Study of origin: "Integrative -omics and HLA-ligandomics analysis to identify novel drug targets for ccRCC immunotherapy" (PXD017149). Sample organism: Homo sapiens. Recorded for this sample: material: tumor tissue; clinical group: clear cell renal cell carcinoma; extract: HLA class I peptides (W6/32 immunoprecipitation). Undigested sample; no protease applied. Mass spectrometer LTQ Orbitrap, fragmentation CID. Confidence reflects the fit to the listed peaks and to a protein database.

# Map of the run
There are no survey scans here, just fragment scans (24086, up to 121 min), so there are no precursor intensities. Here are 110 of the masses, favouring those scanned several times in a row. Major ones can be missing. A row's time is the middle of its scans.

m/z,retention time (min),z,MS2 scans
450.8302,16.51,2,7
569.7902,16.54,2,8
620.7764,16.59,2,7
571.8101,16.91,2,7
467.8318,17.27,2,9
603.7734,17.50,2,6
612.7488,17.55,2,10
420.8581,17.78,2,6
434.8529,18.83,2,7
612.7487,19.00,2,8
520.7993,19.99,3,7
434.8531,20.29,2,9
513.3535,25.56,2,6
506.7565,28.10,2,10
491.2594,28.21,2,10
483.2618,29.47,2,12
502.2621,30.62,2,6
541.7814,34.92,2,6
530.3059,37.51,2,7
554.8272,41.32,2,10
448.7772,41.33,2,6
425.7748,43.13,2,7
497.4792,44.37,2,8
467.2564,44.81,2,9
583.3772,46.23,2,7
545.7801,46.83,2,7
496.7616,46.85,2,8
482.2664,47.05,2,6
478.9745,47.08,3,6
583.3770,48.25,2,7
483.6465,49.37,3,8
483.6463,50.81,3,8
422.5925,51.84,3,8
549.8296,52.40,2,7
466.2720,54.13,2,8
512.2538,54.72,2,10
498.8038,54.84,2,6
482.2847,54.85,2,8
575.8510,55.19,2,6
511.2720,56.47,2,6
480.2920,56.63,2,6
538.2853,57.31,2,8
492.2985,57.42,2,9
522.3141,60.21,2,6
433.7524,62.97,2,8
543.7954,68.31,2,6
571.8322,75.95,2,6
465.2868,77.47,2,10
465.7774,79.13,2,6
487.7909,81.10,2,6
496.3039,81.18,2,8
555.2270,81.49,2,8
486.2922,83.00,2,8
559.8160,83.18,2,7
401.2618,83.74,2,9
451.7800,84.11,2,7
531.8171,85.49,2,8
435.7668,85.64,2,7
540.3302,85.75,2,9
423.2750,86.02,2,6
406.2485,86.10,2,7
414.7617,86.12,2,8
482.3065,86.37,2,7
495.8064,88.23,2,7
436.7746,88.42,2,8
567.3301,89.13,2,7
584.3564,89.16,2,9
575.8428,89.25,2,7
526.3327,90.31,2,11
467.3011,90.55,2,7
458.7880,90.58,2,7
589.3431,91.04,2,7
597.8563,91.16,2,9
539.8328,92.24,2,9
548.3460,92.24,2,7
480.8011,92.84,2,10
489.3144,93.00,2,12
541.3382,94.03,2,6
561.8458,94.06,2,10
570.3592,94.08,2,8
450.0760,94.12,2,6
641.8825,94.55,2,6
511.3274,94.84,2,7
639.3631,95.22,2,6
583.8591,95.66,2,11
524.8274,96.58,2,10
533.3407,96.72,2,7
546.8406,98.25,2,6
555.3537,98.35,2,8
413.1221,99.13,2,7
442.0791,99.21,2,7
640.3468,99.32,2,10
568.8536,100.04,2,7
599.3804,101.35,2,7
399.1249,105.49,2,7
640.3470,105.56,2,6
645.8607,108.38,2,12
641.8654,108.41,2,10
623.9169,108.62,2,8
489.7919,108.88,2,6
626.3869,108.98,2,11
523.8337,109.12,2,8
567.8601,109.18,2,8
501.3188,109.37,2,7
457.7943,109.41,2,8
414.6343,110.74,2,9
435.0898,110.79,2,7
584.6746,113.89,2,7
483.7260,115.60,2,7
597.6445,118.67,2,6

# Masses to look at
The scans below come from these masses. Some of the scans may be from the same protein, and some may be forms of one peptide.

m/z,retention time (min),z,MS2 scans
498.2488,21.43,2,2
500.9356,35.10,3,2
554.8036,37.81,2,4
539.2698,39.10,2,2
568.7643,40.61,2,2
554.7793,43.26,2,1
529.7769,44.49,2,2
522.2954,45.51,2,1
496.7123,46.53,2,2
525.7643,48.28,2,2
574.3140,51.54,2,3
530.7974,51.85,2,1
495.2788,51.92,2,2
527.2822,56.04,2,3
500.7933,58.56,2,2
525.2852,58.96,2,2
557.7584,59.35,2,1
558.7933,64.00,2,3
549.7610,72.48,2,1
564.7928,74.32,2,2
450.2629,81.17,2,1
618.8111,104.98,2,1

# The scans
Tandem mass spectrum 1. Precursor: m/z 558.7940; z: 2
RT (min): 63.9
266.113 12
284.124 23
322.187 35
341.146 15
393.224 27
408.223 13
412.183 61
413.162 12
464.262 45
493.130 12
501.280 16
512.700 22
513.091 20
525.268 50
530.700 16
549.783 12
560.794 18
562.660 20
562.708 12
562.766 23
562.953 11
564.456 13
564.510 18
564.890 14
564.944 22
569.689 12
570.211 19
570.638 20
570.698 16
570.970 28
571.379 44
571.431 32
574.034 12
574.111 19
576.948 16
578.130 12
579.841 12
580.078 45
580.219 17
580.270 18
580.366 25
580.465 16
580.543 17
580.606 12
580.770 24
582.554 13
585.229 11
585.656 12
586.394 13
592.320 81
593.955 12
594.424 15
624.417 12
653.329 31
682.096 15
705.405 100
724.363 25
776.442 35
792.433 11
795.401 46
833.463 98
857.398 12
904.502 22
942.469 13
Identified fragments: b3-H2O at 266.113, b3 at 284.124, y2 at 322.187, b4 at 341.146, y3 at 393.224, b5 at 412.183, y4 at 464.262, y10++ at 501.280, b6 at 525.268, y5 at 592.320, b7 at 653.329, y6 at 705.405, b8 at 724.363, y7 at 776.442, b9 at 795.401, y8 at 833.463, y9 at 904.502, b10 at 942.469
Putative peptide: DPAGALQAAFR
Probability correct: 99%
Other contenders: nothing close

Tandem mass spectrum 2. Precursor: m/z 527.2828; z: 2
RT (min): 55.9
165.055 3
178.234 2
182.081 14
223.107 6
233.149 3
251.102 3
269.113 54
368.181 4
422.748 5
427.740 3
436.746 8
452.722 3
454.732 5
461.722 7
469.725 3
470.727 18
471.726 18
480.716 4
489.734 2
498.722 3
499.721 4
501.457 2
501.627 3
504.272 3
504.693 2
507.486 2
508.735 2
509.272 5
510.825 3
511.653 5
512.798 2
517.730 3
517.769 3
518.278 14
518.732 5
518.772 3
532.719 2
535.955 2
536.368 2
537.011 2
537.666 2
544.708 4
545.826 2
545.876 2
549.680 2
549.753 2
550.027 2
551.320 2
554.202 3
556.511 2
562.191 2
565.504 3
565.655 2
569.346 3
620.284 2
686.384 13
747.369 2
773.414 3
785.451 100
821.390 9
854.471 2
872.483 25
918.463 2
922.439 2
Identified fragments: y1 at 182.081, y2-H2O at 251.102, y2 at 269.113, y3 at 368.181, b8-H2O++ at 427.740, b8++ at 436.746, precursor-H2O++ at 518.278, precursor-NH3++ at 518.772, b6 at 686.384, b7 at 785.451, b8-H2O at 854.471, b8 at 872.483
Putative peptide: SLRDTLVSY
Probability correct: 80%
Other contenders: nothing close

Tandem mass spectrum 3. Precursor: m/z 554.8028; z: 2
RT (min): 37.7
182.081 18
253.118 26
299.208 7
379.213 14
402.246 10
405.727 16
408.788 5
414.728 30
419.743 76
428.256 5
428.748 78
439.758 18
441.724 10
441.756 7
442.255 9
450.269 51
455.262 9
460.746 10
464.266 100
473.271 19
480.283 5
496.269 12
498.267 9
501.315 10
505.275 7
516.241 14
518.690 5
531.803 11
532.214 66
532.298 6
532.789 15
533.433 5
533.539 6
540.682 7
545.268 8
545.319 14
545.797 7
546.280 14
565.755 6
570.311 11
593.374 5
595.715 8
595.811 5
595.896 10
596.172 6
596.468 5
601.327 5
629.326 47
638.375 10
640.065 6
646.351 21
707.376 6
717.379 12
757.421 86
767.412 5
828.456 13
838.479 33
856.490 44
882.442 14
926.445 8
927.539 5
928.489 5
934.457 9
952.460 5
Identified fragments: y1 at 182.081, y2 at 253.118, internal KVA at 299.208, b6++ at 379.213, b7-H2O++ at 419.743, b7++ at 428.748, y7++ at 439.758, b8-H2O++ at 455.262, b8++ at 464.266, y4 at 480.283, b4 at 516.241, precursor-H2O++ at 545.797, a5 at 601.327, b5 at 629.326, b6 at 757.421, b7-H2O at 838.479, b7 at 856.490
Putative peptide: TERELKVAY
Probability correct: 99%
Other contenders: nothing close

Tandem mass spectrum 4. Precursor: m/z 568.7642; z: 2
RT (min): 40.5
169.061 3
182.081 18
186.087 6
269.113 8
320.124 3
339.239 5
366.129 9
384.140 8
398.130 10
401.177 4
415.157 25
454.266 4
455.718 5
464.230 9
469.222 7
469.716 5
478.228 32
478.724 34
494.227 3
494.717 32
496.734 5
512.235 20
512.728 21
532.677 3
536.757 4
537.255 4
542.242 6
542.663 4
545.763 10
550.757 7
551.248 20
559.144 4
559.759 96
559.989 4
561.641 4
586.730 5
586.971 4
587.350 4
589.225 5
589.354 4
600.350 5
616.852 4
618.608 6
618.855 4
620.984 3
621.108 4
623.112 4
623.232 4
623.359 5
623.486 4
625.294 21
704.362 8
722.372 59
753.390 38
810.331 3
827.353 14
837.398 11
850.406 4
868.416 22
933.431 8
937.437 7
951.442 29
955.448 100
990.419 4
Identified fragments: b2-NH3 at 169.061, y1 at 182.081, b2 at 186.087, y2 at 269.113, internal PLK at 339.239, y3-H2O at 366.129, y3 at 384.140, b4-NH3 at 398.130, b4 at 415.157, internal DPLK at 454.266, b9-H2O++ at 469.222, b9-NH3++ at 469.716, b9++ at 478.228, y4-H2O at 494.227, y4 at 512.235, precursor-H2O++ at 559.759, b6 at 625.294, y6-H2O at 704.362, y6 at 722.372, b7 at 753.390, y7 at 837.398, b8-H2O at 850.406, b8 at 868.416, y8-H2O at 933.431, b9-H2O at 937.437, y8 at 951.442, b9 at 955.448
Putative peptide: GQNDPLKDSY
Probability correct: 99%
Other contenders: nothing close

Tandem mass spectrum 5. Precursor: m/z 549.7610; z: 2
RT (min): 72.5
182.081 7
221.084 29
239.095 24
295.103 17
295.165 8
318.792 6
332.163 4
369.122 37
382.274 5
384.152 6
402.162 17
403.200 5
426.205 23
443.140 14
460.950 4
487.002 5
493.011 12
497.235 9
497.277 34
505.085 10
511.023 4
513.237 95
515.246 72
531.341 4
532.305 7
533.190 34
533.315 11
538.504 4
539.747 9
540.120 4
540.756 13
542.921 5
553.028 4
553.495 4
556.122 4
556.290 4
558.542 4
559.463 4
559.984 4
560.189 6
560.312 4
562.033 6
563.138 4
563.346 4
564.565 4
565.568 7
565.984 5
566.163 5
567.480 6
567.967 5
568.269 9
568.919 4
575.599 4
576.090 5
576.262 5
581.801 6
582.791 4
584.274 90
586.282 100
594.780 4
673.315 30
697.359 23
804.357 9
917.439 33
Identified fragments: y1 at 182.081, y2 at 295.165, internal SML at 332.163, b4-H2O at 384.152, b4 at 402.162, internal IASM at 403.200, y3 at 426.205, b5-H2O at 497.235, y4 at 513.237, b5 at 515.246, precursor-H2O++ at 540.756, b6-H2O at 568.269, y5 at 584.274, b6 at 586.282, b7 at 673.315, y6 at 697.359, b8 at 804.357, b9 at 917.439
Putative peptide: GQSEIASMLY
Probability correct: 99%
Other contenders: nothing close

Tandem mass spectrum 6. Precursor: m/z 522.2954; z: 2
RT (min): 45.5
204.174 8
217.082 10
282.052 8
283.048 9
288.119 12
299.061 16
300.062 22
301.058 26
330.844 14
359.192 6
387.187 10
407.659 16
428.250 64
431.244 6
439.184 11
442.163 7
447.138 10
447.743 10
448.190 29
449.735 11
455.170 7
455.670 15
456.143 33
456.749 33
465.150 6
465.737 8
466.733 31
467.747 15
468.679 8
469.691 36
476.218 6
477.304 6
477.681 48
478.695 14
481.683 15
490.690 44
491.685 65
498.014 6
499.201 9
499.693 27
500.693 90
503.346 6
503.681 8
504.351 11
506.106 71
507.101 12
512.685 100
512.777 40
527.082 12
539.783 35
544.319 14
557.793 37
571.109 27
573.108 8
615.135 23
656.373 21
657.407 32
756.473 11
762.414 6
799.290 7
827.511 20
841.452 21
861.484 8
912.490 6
Identified fragments: b2 at 217.082, b3 at 288.119, a4 at 359.192, b4 at 387.187, b9-H2O++ at 447.743, b9++ at 456.749, y5 at 544.319, b6 at 656.373, y6 at 657.407, y7 at 756.473, y8 at 827.511, b8 at 841.452, b9 at 912.490
Putative peptide: SEAVLRGQAL
Probability correct: 90%
Other contenders: nothing close

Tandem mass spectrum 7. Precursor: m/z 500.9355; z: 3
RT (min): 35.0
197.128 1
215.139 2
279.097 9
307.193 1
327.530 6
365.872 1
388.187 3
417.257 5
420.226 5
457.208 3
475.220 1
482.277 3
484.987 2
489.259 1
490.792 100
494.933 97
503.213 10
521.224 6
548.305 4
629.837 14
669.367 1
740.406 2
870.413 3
Identified fragments: internal PV at 197.128, a2 at 215.139, internal YD at 279.097, y5++ at 307.193, y9+++ at 365.872, b3-H2O at 388.187, y3 at 417.257, y10+++ at 420.226, y8-NH3++ at 482.277, y8++ at 490.792, precursor-H2O+++ at 494.933, b4-H2O at 503.213, b4 at 521.224, y9++ at 548.305, y10++ at 629.837, b7-H2O at 870.413
Putative peptide: EIYDPRNPVNKR
Probability correct: 90%
Other contenders: nothing close

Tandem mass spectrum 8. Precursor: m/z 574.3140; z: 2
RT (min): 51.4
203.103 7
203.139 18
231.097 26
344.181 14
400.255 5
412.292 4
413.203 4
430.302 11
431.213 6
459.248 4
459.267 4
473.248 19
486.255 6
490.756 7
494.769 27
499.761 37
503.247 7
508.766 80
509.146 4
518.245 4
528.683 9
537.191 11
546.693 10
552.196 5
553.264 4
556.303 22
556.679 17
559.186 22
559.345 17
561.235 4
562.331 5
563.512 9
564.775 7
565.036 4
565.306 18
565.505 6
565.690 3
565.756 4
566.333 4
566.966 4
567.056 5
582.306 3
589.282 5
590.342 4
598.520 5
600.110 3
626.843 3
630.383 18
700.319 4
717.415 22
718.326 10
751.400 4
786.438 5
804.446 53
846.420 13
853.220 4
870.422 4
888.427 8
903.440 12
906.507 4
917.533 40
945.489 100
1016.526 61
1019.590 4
Identified fragments: a2 at 203.103, y2 at 203.139, b2 at 231.097, b3 at 344.181, y4-H2O at 412.292, b4-H2O at 413.203, y4 at 430.302, b4 at 431.213, y9++ at 459.267, b9++ at 473.248, b10-H2O++ at 499.761, b10++ at 508.766, b5 at 518.245, y5 at 559.345, precursor-H2O++ at 565.306, b6 at 589.282, y6 at 630.383, b7-H2O at 700.319, y7 at 717.415, b7 at 718.326, y8-H2O at 786.438, y8 at 804.446, b8 at 846.420, y9 at 917.533, b9 at 945.489, b10 at 1016.526
Putative peptide: TEISSAEKVAL
Probability correct: 99%
Other contenders: nothing close

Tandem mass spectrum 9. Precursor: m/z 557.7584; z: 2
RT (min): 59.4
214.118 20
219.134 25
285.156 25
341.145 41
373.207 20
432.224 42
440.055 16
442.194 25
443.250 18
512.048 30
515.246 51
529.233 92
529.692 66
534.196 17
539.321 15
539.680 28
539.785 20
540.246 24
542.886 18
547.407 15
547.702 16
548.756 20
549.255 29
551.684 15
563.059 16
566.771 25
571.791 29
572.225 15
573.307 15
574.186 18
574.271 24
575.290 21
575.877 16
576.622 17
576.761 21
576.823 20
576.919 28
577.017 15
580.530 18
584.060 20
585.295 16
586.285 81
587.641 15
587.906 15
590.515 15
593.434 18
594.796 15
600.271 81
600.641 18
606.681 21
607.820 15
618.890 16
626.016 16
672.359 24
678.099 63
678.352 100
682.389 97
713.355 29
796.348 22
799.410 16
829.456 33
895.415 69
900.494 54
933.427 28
Against scan 5, this peptide measures about 15.99 Da heavier. Recurring here: that scan's b5 and b6. Moved by the same mass: scan 5's b9 to 933.427, y4 to 529.233, y5 to 600.271, y6 to 713.355.
Identified fragments: b5 at 515.246, y4 at 529.233, precursor-H2O++ at 548.756, b6 at 586.285, y5 at 600.271, y6 at 713.355, b9 at 933.427
Putative peptide: GQSEIASM[Oxidation]LY
Probability correct: 98%
Other contenders: nothing close

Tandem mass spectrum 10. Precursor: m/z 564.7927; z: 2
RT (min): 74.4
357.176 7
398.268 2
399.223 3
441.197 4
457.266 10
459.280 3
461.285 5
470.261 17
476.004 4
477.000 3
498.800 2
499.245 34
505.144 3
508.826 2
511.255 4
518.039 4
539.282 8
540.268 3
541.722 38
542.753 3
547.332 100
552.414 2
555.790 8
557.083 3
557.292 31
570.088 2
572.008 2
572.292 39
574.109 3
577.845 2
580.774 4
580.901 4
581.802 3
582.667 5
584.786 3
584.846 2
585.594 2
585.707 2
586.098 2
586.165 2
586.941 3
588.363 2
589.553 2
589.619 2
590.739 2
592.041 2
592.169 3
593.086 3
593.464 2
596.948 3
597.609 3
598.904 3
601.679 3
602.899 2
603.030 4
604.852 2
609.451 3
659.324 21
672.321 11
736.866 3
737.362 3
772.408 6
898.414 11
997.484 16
Identified fragments: b3 at 357.176, internal DPEV at 441.197, y4 at 457.266, b4 at 470.261, b5-H2O at 539.282, b5-NH3 at 540.268, precursor-H2O++ at 555.790, b5 at 557.292, y5 at 572.292, y6 at 659.324, b6 at 672.321, y7 at 772.408, b8 at 898.414, b9 at 997.484
Putative peptide: NEILSDPEVL
Probability correct: 99%
Other contenders: nothing close

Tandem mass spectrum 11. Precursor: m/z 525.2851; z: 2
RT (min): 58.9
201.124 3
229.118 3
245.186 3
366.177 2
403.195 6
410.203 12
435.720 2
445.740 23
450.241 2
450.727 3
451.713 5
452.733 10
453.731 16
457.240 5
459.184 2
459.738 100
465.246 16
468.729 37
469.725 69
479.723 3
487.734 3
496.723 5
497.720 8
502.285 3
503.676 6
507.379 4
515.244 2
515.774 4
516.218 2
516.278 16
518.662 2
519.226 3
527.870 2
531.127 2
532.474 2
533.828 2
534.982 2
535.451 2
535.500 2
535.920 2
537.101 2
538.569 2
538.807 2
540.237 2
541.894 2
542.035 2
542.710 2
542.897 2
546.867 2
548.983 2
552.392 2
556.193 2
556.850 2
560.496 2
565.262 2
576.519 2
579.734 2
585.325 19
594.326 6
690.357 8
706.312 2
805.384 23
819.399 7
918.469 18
Identified fragments: a2 at 201.124, b2 at 229.118, y2 at 245.186, b3 at 366.177, b8++ at 403.195, b9++ at 459.738, b4 at 465.246, precursor-H2O++ at 516.278, y6 at 585.325, b7 at 690.357, b8 at 805.384, b9 at 918.469
Putative peptide: VEHVPGADIL
Probability correct: 99%
Other contenders: nothing close

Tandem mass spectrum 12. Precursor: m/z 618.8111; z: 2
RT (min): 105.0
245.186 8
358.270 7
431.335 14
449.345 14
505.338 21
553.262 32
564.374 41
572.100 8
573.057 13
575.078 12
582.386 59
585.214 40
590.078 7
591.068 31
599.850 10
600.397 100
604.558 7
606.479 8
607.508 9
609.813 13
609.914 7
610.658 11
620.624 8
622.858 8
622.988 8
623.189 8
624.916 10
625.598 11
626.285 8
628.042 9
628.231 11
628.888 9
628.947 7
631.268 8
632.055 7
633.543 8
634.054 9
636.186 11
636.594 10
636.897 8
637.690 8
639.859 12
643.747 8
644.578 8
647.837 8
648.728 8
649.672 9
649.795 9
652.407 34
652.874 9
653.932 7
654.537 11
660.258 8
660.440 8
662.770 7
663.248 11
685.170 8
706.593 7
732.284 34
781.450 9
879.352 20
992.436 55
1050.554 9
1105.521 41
Identified fragments: y2 at 245.186, y3 at 358.270, y4 at 505.338, b6 at 585.214, y5 at 652.407, b7 at 732.284, y6 at 781.450, b8 at 879.352, b9 at 992.436, y9 at 1050.554, b10 at 1105.521
Putative peptide: GEPGDEFFIIL
Probability correct: 99%
Other contenders: nothing close

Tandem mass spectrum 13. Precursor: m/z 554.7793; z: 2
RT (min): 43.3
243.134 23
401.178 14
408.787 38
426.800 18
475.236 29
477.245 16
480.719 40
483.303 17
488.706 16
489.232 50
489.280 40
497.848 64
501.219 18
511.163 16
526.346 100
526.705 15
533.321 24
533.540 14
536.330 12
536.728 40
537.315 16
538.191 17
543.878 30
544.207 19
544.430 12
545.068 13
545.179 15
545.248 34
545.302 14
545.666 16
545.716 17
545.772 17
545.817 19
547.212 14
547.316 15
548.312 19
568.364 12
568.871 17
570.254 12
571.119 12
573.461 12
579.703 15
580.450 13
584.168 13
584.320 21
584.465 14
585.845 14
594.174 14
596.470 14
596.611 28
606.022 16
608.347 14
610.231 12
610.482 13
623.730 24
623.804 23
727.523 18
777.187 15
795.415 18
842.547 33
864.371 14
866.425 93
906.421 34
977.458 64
Identified fragments: b2 at 243.134, internal KNYA at 477.245, b8-NH3++ at 480.719, b8++ at 489.232, b4 at 501.219, precursor-H2O++ at 545.772, y7 at 866.425, b7 at 906.421, b8 at 977.458
Putative peptide: IEEEKNYAL
Probability correct: 60%
Other contenders: nothing close

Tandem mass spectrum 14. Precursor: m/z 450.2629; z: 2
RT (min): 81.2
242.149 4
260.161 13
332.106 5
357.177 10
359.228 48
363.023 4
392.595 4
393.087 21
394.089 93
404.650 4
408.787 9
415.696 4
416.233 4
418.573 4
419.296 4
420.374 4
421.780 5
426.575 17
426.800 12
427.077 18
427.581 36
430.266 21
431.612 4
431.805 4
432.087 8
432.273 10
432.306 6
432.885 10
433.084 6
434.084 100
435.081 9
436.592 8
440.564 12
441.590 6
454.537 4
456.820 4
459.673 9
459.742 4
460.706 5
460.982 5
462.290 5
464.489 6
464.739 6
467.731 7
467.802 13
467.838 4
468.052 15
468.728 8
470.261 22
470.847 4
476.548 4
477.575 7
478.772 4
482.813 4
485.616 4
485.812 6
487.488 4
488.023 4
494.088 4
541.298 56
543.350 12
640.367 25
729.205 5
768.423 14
Identified fragments: y2-H2O at 242.149, y2 at 260.161, b4 at 357.177, y3 at 359.228, y4 at 430.266, b5 at 470.261, b6 at 541.298, y5 at 543.350, b7 at 640.367, b8 at 768.423
Putative peptide: GEGLLAVQI
Probability correct: 90%
Other contenders: nothing close

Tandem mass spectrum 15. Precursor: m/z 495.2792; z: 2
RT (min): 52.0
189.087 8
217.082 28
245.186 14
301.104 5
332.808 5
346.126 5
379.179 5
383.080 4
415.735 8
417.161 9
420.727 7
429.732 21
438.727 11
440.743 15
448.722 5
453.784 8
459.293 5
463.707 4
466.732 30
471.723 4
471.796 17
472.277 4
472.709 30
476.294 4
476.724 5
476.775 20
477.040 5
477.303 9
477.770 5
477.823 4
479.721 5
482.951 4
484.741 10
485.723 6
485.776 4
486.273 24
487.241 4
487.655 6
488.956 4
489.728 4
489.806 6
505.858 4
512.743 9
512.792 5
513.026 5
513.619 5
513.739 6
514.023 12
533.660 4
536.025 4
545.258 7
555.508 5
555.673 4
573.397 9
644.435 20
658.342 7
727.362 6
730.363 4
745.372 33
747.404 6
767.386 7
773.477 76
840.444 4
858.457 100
Identified fragments: a2 at 189.087, b2 at 217.082, y2 at 245.186, b3 at 346.126, b4 at 417.161, b8-H2O++ at 420.727, b8++ at 429.732, precursor-H2O++ at 486.273, b5 at 545.258, y5 at 573.397, y6 at 644.435, b7-H2O at 727.362, b7 at 745.372, y7 at 773.477, b8-H2O at 840.444, b8 at 858.457
Putative peptide: SEEAKSILL
Probability correct: 99%
Other contenders: nothing close

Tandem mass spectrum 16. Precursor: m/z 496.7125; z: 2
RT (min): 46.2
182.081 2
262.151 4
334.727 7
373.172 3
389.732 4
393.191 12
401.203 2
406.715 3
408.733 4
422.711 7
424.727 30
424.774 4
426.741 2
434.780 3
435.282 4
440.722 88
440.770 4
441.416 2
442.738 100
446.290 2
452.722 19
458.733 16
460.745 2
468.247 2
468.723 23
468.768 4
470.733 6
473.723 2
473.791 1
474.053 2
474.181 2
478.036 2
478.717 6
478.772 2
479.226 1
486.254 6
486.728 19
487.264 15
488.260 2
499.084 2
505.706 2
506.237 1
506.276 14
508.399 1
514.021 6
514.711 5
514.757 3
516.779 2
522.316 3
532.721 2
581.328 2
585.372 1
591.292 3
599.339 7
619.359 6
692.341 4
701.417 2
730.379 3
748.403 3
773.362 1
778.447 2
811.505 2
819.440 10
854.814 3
Identified fragments: -
Putative peptide: none found

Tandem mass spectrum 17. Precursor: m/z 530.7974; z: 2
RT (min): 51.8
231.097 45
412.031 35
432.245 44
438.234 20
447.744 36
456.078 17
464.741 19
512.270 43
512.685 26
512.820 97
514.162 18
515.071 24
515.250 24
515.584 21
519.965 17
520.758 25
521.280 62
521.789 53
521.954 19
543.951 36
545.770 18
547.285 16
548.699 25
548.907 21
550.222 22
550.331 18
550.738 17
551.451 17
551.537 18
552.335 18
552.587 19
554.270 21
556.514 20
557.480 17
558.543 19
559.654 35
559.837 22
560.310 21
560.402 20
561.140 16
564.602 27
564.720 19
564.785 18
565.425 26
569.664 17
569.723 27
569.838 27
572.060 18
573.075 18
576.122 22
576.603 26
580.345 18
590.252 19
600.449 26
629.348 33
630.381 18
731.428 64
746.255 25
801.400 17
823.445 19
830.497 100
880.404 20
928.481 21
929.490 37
Identified fragments: b2 at 231.097, y4 at 432.245, b5-H2O at 512.270, precursor-H2O++ at 521.789, b6 at 629.348, y6 at 630.381, y7 at 731.428, b8 at 801.400, y8 at 830.497, b9 at 929.490
Putative peptide: TEVTVVGDKL
Probability correct: 99%
Other contenders: nothing close

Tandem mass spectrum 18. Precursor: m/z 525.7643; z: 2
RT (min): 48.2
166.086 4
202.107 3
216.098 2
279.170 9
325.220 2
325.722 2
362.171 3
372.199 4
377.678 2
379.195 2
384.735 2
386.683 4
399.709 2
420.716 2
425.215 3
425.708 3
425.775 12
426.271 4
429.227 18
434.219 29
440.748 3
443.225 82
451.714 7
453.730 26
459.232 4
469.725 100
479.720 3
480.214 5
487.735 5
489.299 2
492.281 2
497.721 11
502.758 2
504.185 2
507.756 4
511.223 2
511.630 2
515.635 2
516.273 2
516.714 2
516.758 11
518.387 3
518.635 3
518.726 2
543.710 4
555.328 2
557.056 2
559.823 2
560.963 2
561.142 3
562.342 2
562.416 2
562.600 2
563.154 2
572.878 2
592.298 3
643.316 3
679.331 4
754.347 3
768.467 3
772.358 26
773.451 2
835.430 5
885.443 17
Identified fragments: y1 at 166.086, b2 at 216.098, y2 at 279.170, b3 at 372.199, b7-H2O++ at 377.678, b7++ at 386.683, b8-H2O++ at 434.219, b8++ at 443.225, b4 at 459.232, precursor-H2O++ at 516.758, y5 at 592.298, b6 at 643.316, y6 at 679.331, b7-H2O at 754.347, b7 at 772.358, y7 at 835.430, b8 at 885.443
Putative peptide: SQRSPSELF
Probability correct: 99%
Other contenders: nothing close

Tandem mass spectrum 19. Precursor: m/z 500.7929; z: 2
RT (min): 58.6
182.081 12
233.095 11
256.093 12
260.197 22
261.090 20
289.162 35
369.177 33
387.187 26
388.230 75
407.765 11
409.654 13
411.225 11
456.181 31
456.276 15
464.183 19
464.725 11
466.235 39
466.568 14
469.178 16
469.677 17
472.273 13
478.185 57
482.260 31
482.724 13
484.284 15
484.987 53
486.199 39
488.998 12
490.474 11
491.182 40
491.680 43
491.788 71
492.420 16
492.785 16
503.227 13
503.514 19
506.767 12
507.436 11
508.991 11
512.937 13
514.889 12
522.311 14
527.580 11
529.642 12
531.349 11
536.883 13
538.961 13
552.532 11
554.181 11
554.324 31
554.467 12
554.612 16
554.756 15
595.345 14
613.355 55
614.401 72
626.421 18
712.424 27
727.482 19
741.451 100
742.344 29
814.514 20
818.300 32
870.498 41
Identified fragments: b3-H2O at 256.093, y2 at 289.162, b4-H2O at 369.177, b4 at 387.187, y3 at 388.230, y7++ at 407.765, b5-H2O at 482.260, y4-NH3 at 484.284, precursor-H2O++ at 491.788, b6-H2O at 595.345, b6 at 613.355, y5 at 614.401, b7 at 712.424, y6 at 727.482, y7 at 814.514
Putative peptide: DASLLIVNR
Probability correct: 99%
Other contenders: nothing close

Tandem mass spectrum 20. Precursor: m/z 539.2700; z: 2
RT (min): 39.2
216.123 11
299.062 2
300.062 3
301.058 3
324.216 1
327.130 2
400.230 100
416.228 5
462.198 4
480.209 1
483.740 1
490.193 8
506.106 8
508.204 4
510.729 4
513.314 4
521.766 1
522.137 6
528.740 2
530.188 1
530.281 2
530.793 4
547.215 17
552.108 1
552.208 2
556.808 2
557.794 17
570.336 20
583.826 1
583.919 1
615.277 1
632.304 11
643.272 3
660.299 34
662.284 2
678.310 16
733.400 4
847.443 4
Identified fragments: b3-H2O at 327.130, y3 at 400.230, a4 at 480.209, b4-H2O at 490.193, b4 at 508.204, y4 at 513.314, b5-H2O at 547.215, y5 at 570.336, b6-H2O at 660.299, b6 at 678.310, y6 at 733.400, y7 at 847.443
Putative peptide: ETNYGIPQR
Probability correct: 99%
Other contenders: nothing close

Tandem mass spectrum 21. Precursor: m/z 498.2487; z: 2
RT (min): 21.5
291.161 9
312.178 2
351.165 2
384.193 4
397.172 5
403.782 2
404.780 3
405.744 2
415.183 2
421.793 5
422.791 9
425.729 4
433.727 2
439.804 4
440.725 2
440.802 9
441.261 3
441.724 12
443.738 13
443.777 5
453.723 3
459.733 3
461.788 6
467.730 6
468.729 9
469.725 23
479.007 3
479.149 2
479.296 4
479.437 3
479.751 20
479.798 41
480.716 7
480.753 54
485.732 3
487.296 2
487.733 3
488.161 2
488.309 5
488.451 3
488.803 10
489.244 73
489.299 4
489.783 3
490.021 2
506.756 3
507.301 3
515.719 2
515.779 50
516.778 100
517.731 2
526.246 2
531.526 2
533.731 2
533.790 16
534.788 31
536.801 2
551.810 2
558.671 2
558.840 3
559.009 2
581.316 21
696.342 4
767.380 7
Identified fragments: y5++ at 291.161, y2 at 312.178, y7++ at 384.193, b4-H2O at 397.172, b4 at 415.183, y8++ at 433.727, precursor-H2O++ at 489.244, y5 at 581.316, y6 at 696.342, y7 at 767.380
Putative peptide: EVADPTAHR
Probability correct: 98%
Other contenders: nothing close

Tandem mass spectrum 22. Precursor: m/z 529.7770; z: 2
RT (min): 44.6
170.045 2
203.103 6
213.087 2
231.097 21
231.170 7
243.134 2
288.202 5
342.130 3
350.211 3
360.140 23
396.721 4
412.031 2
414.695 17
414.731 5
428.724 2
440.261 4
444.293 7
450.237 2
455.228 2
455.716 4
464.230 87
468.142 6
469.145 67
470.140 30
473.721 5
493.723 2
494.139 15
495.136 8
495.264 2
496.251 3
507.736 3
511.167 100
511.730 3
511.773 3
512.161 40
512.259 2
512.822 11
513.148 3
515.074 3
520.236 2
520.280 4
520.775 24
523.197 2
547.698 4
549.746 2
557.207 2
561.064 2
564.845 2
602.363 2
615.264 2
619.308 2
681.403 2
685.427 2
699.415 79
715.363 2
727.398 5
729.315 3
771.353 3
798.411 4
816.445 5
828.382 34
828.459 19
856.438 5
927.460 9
Identified fragments: a2 at 203.103, b2-H2O at 213.087, b2 at 231.097, y2 at 288.202, b3-H2O at 342.130, y7++ at 350.211, b3 at 360.140, y8++ at 414.731, y4 at 444.293, b9-H2O++ at 455.228, b9-NH3++ at 455.716, b9++ at 464.230, precursor-H2O++ at 520.775, y6 at 602.363, b6 at 615.264, y7-H2O at 681.403, y7 at 699.415, b8 at 771.353, y8 at 828.459, b9 at 927.460
Putative peptide: TEEPGTGVRL
Probability correct: 99%
Other contenders: nothing close

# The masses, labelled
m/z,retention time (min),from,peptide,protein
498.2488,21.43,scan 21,EVADPTAHR,KANK2
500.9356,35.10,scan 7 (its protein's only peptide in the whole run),EIYDPRNPVNKR,CWC27 (rests on one peptide)
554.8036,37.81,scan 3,TERELKVAY,KANK2
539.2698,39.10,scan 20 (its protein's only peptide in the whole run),ETNYGIPQR,RACK1 (rests on one peptide)
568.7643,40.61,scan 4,GQNDPLKDSY,MAP4
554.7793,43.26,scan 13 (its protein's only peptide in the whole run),IEEEKNYAL (uncertain),"RPTOR, if the peptide is right (rests on one peptide)"
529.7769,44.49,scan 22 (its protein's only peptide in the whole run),TEEPGTGVRL,FUZ (rests on one peptide)
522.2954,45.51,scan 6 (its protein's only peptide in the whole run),SEAVLRGQAL,EPO (rests on one peptide)
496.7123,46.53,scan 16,unassigned,-
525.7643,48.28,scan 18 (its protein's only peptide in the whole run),SQRSPSELF,THRAP3 (rests on one peptide)
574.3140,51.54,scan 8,TEISSAEKVAL,MAP4
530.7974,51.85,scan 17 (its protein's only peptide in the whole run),TEVTVVGDKL,MYOM1 (rests on one peptide)
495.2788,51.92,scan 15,SEEAKSILL,RNF213
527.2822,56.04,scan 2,SLRDTLVSY (uncertain),"RNF213, if the peptide is right"
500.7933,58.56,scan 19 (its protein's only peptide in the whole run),DASLLIVNR,RNF20 (rests on one peptide)
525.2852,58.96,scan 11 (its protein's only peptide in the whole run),VEHVPGADIL,ELF1 (rests on one peptide)
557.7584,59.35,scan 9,GQSEIASM[Oxidation]LY,KANK2
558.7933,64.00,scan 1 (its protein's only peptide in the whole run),DPAGALQAAFR,TAPBP (rests on one peptide)
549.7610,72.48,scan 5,GQSEIASMLY,KANK2
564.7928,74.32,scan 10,NEILSDPEVL,ST13
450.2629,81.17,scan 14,GEGLLAVQI,-
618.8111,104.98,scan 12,GEPGDEFFIIL,PRKAR1A

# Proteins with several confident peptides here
- Scans 3, 5, 9 and 21: 3 peptides of KN motif and ankyrin repeat domain-containing protein 2 (KANK2, Q63ZY3). These scans cover residues 488-496, 612-620 and 817-826 of its 851 residues.
- Scans 4 and 8: 2 peptides of Microtubule-associated protein 4 (MAP4, P27816). These scans cover residues 167-176 and 428-438 of its 1152 residues.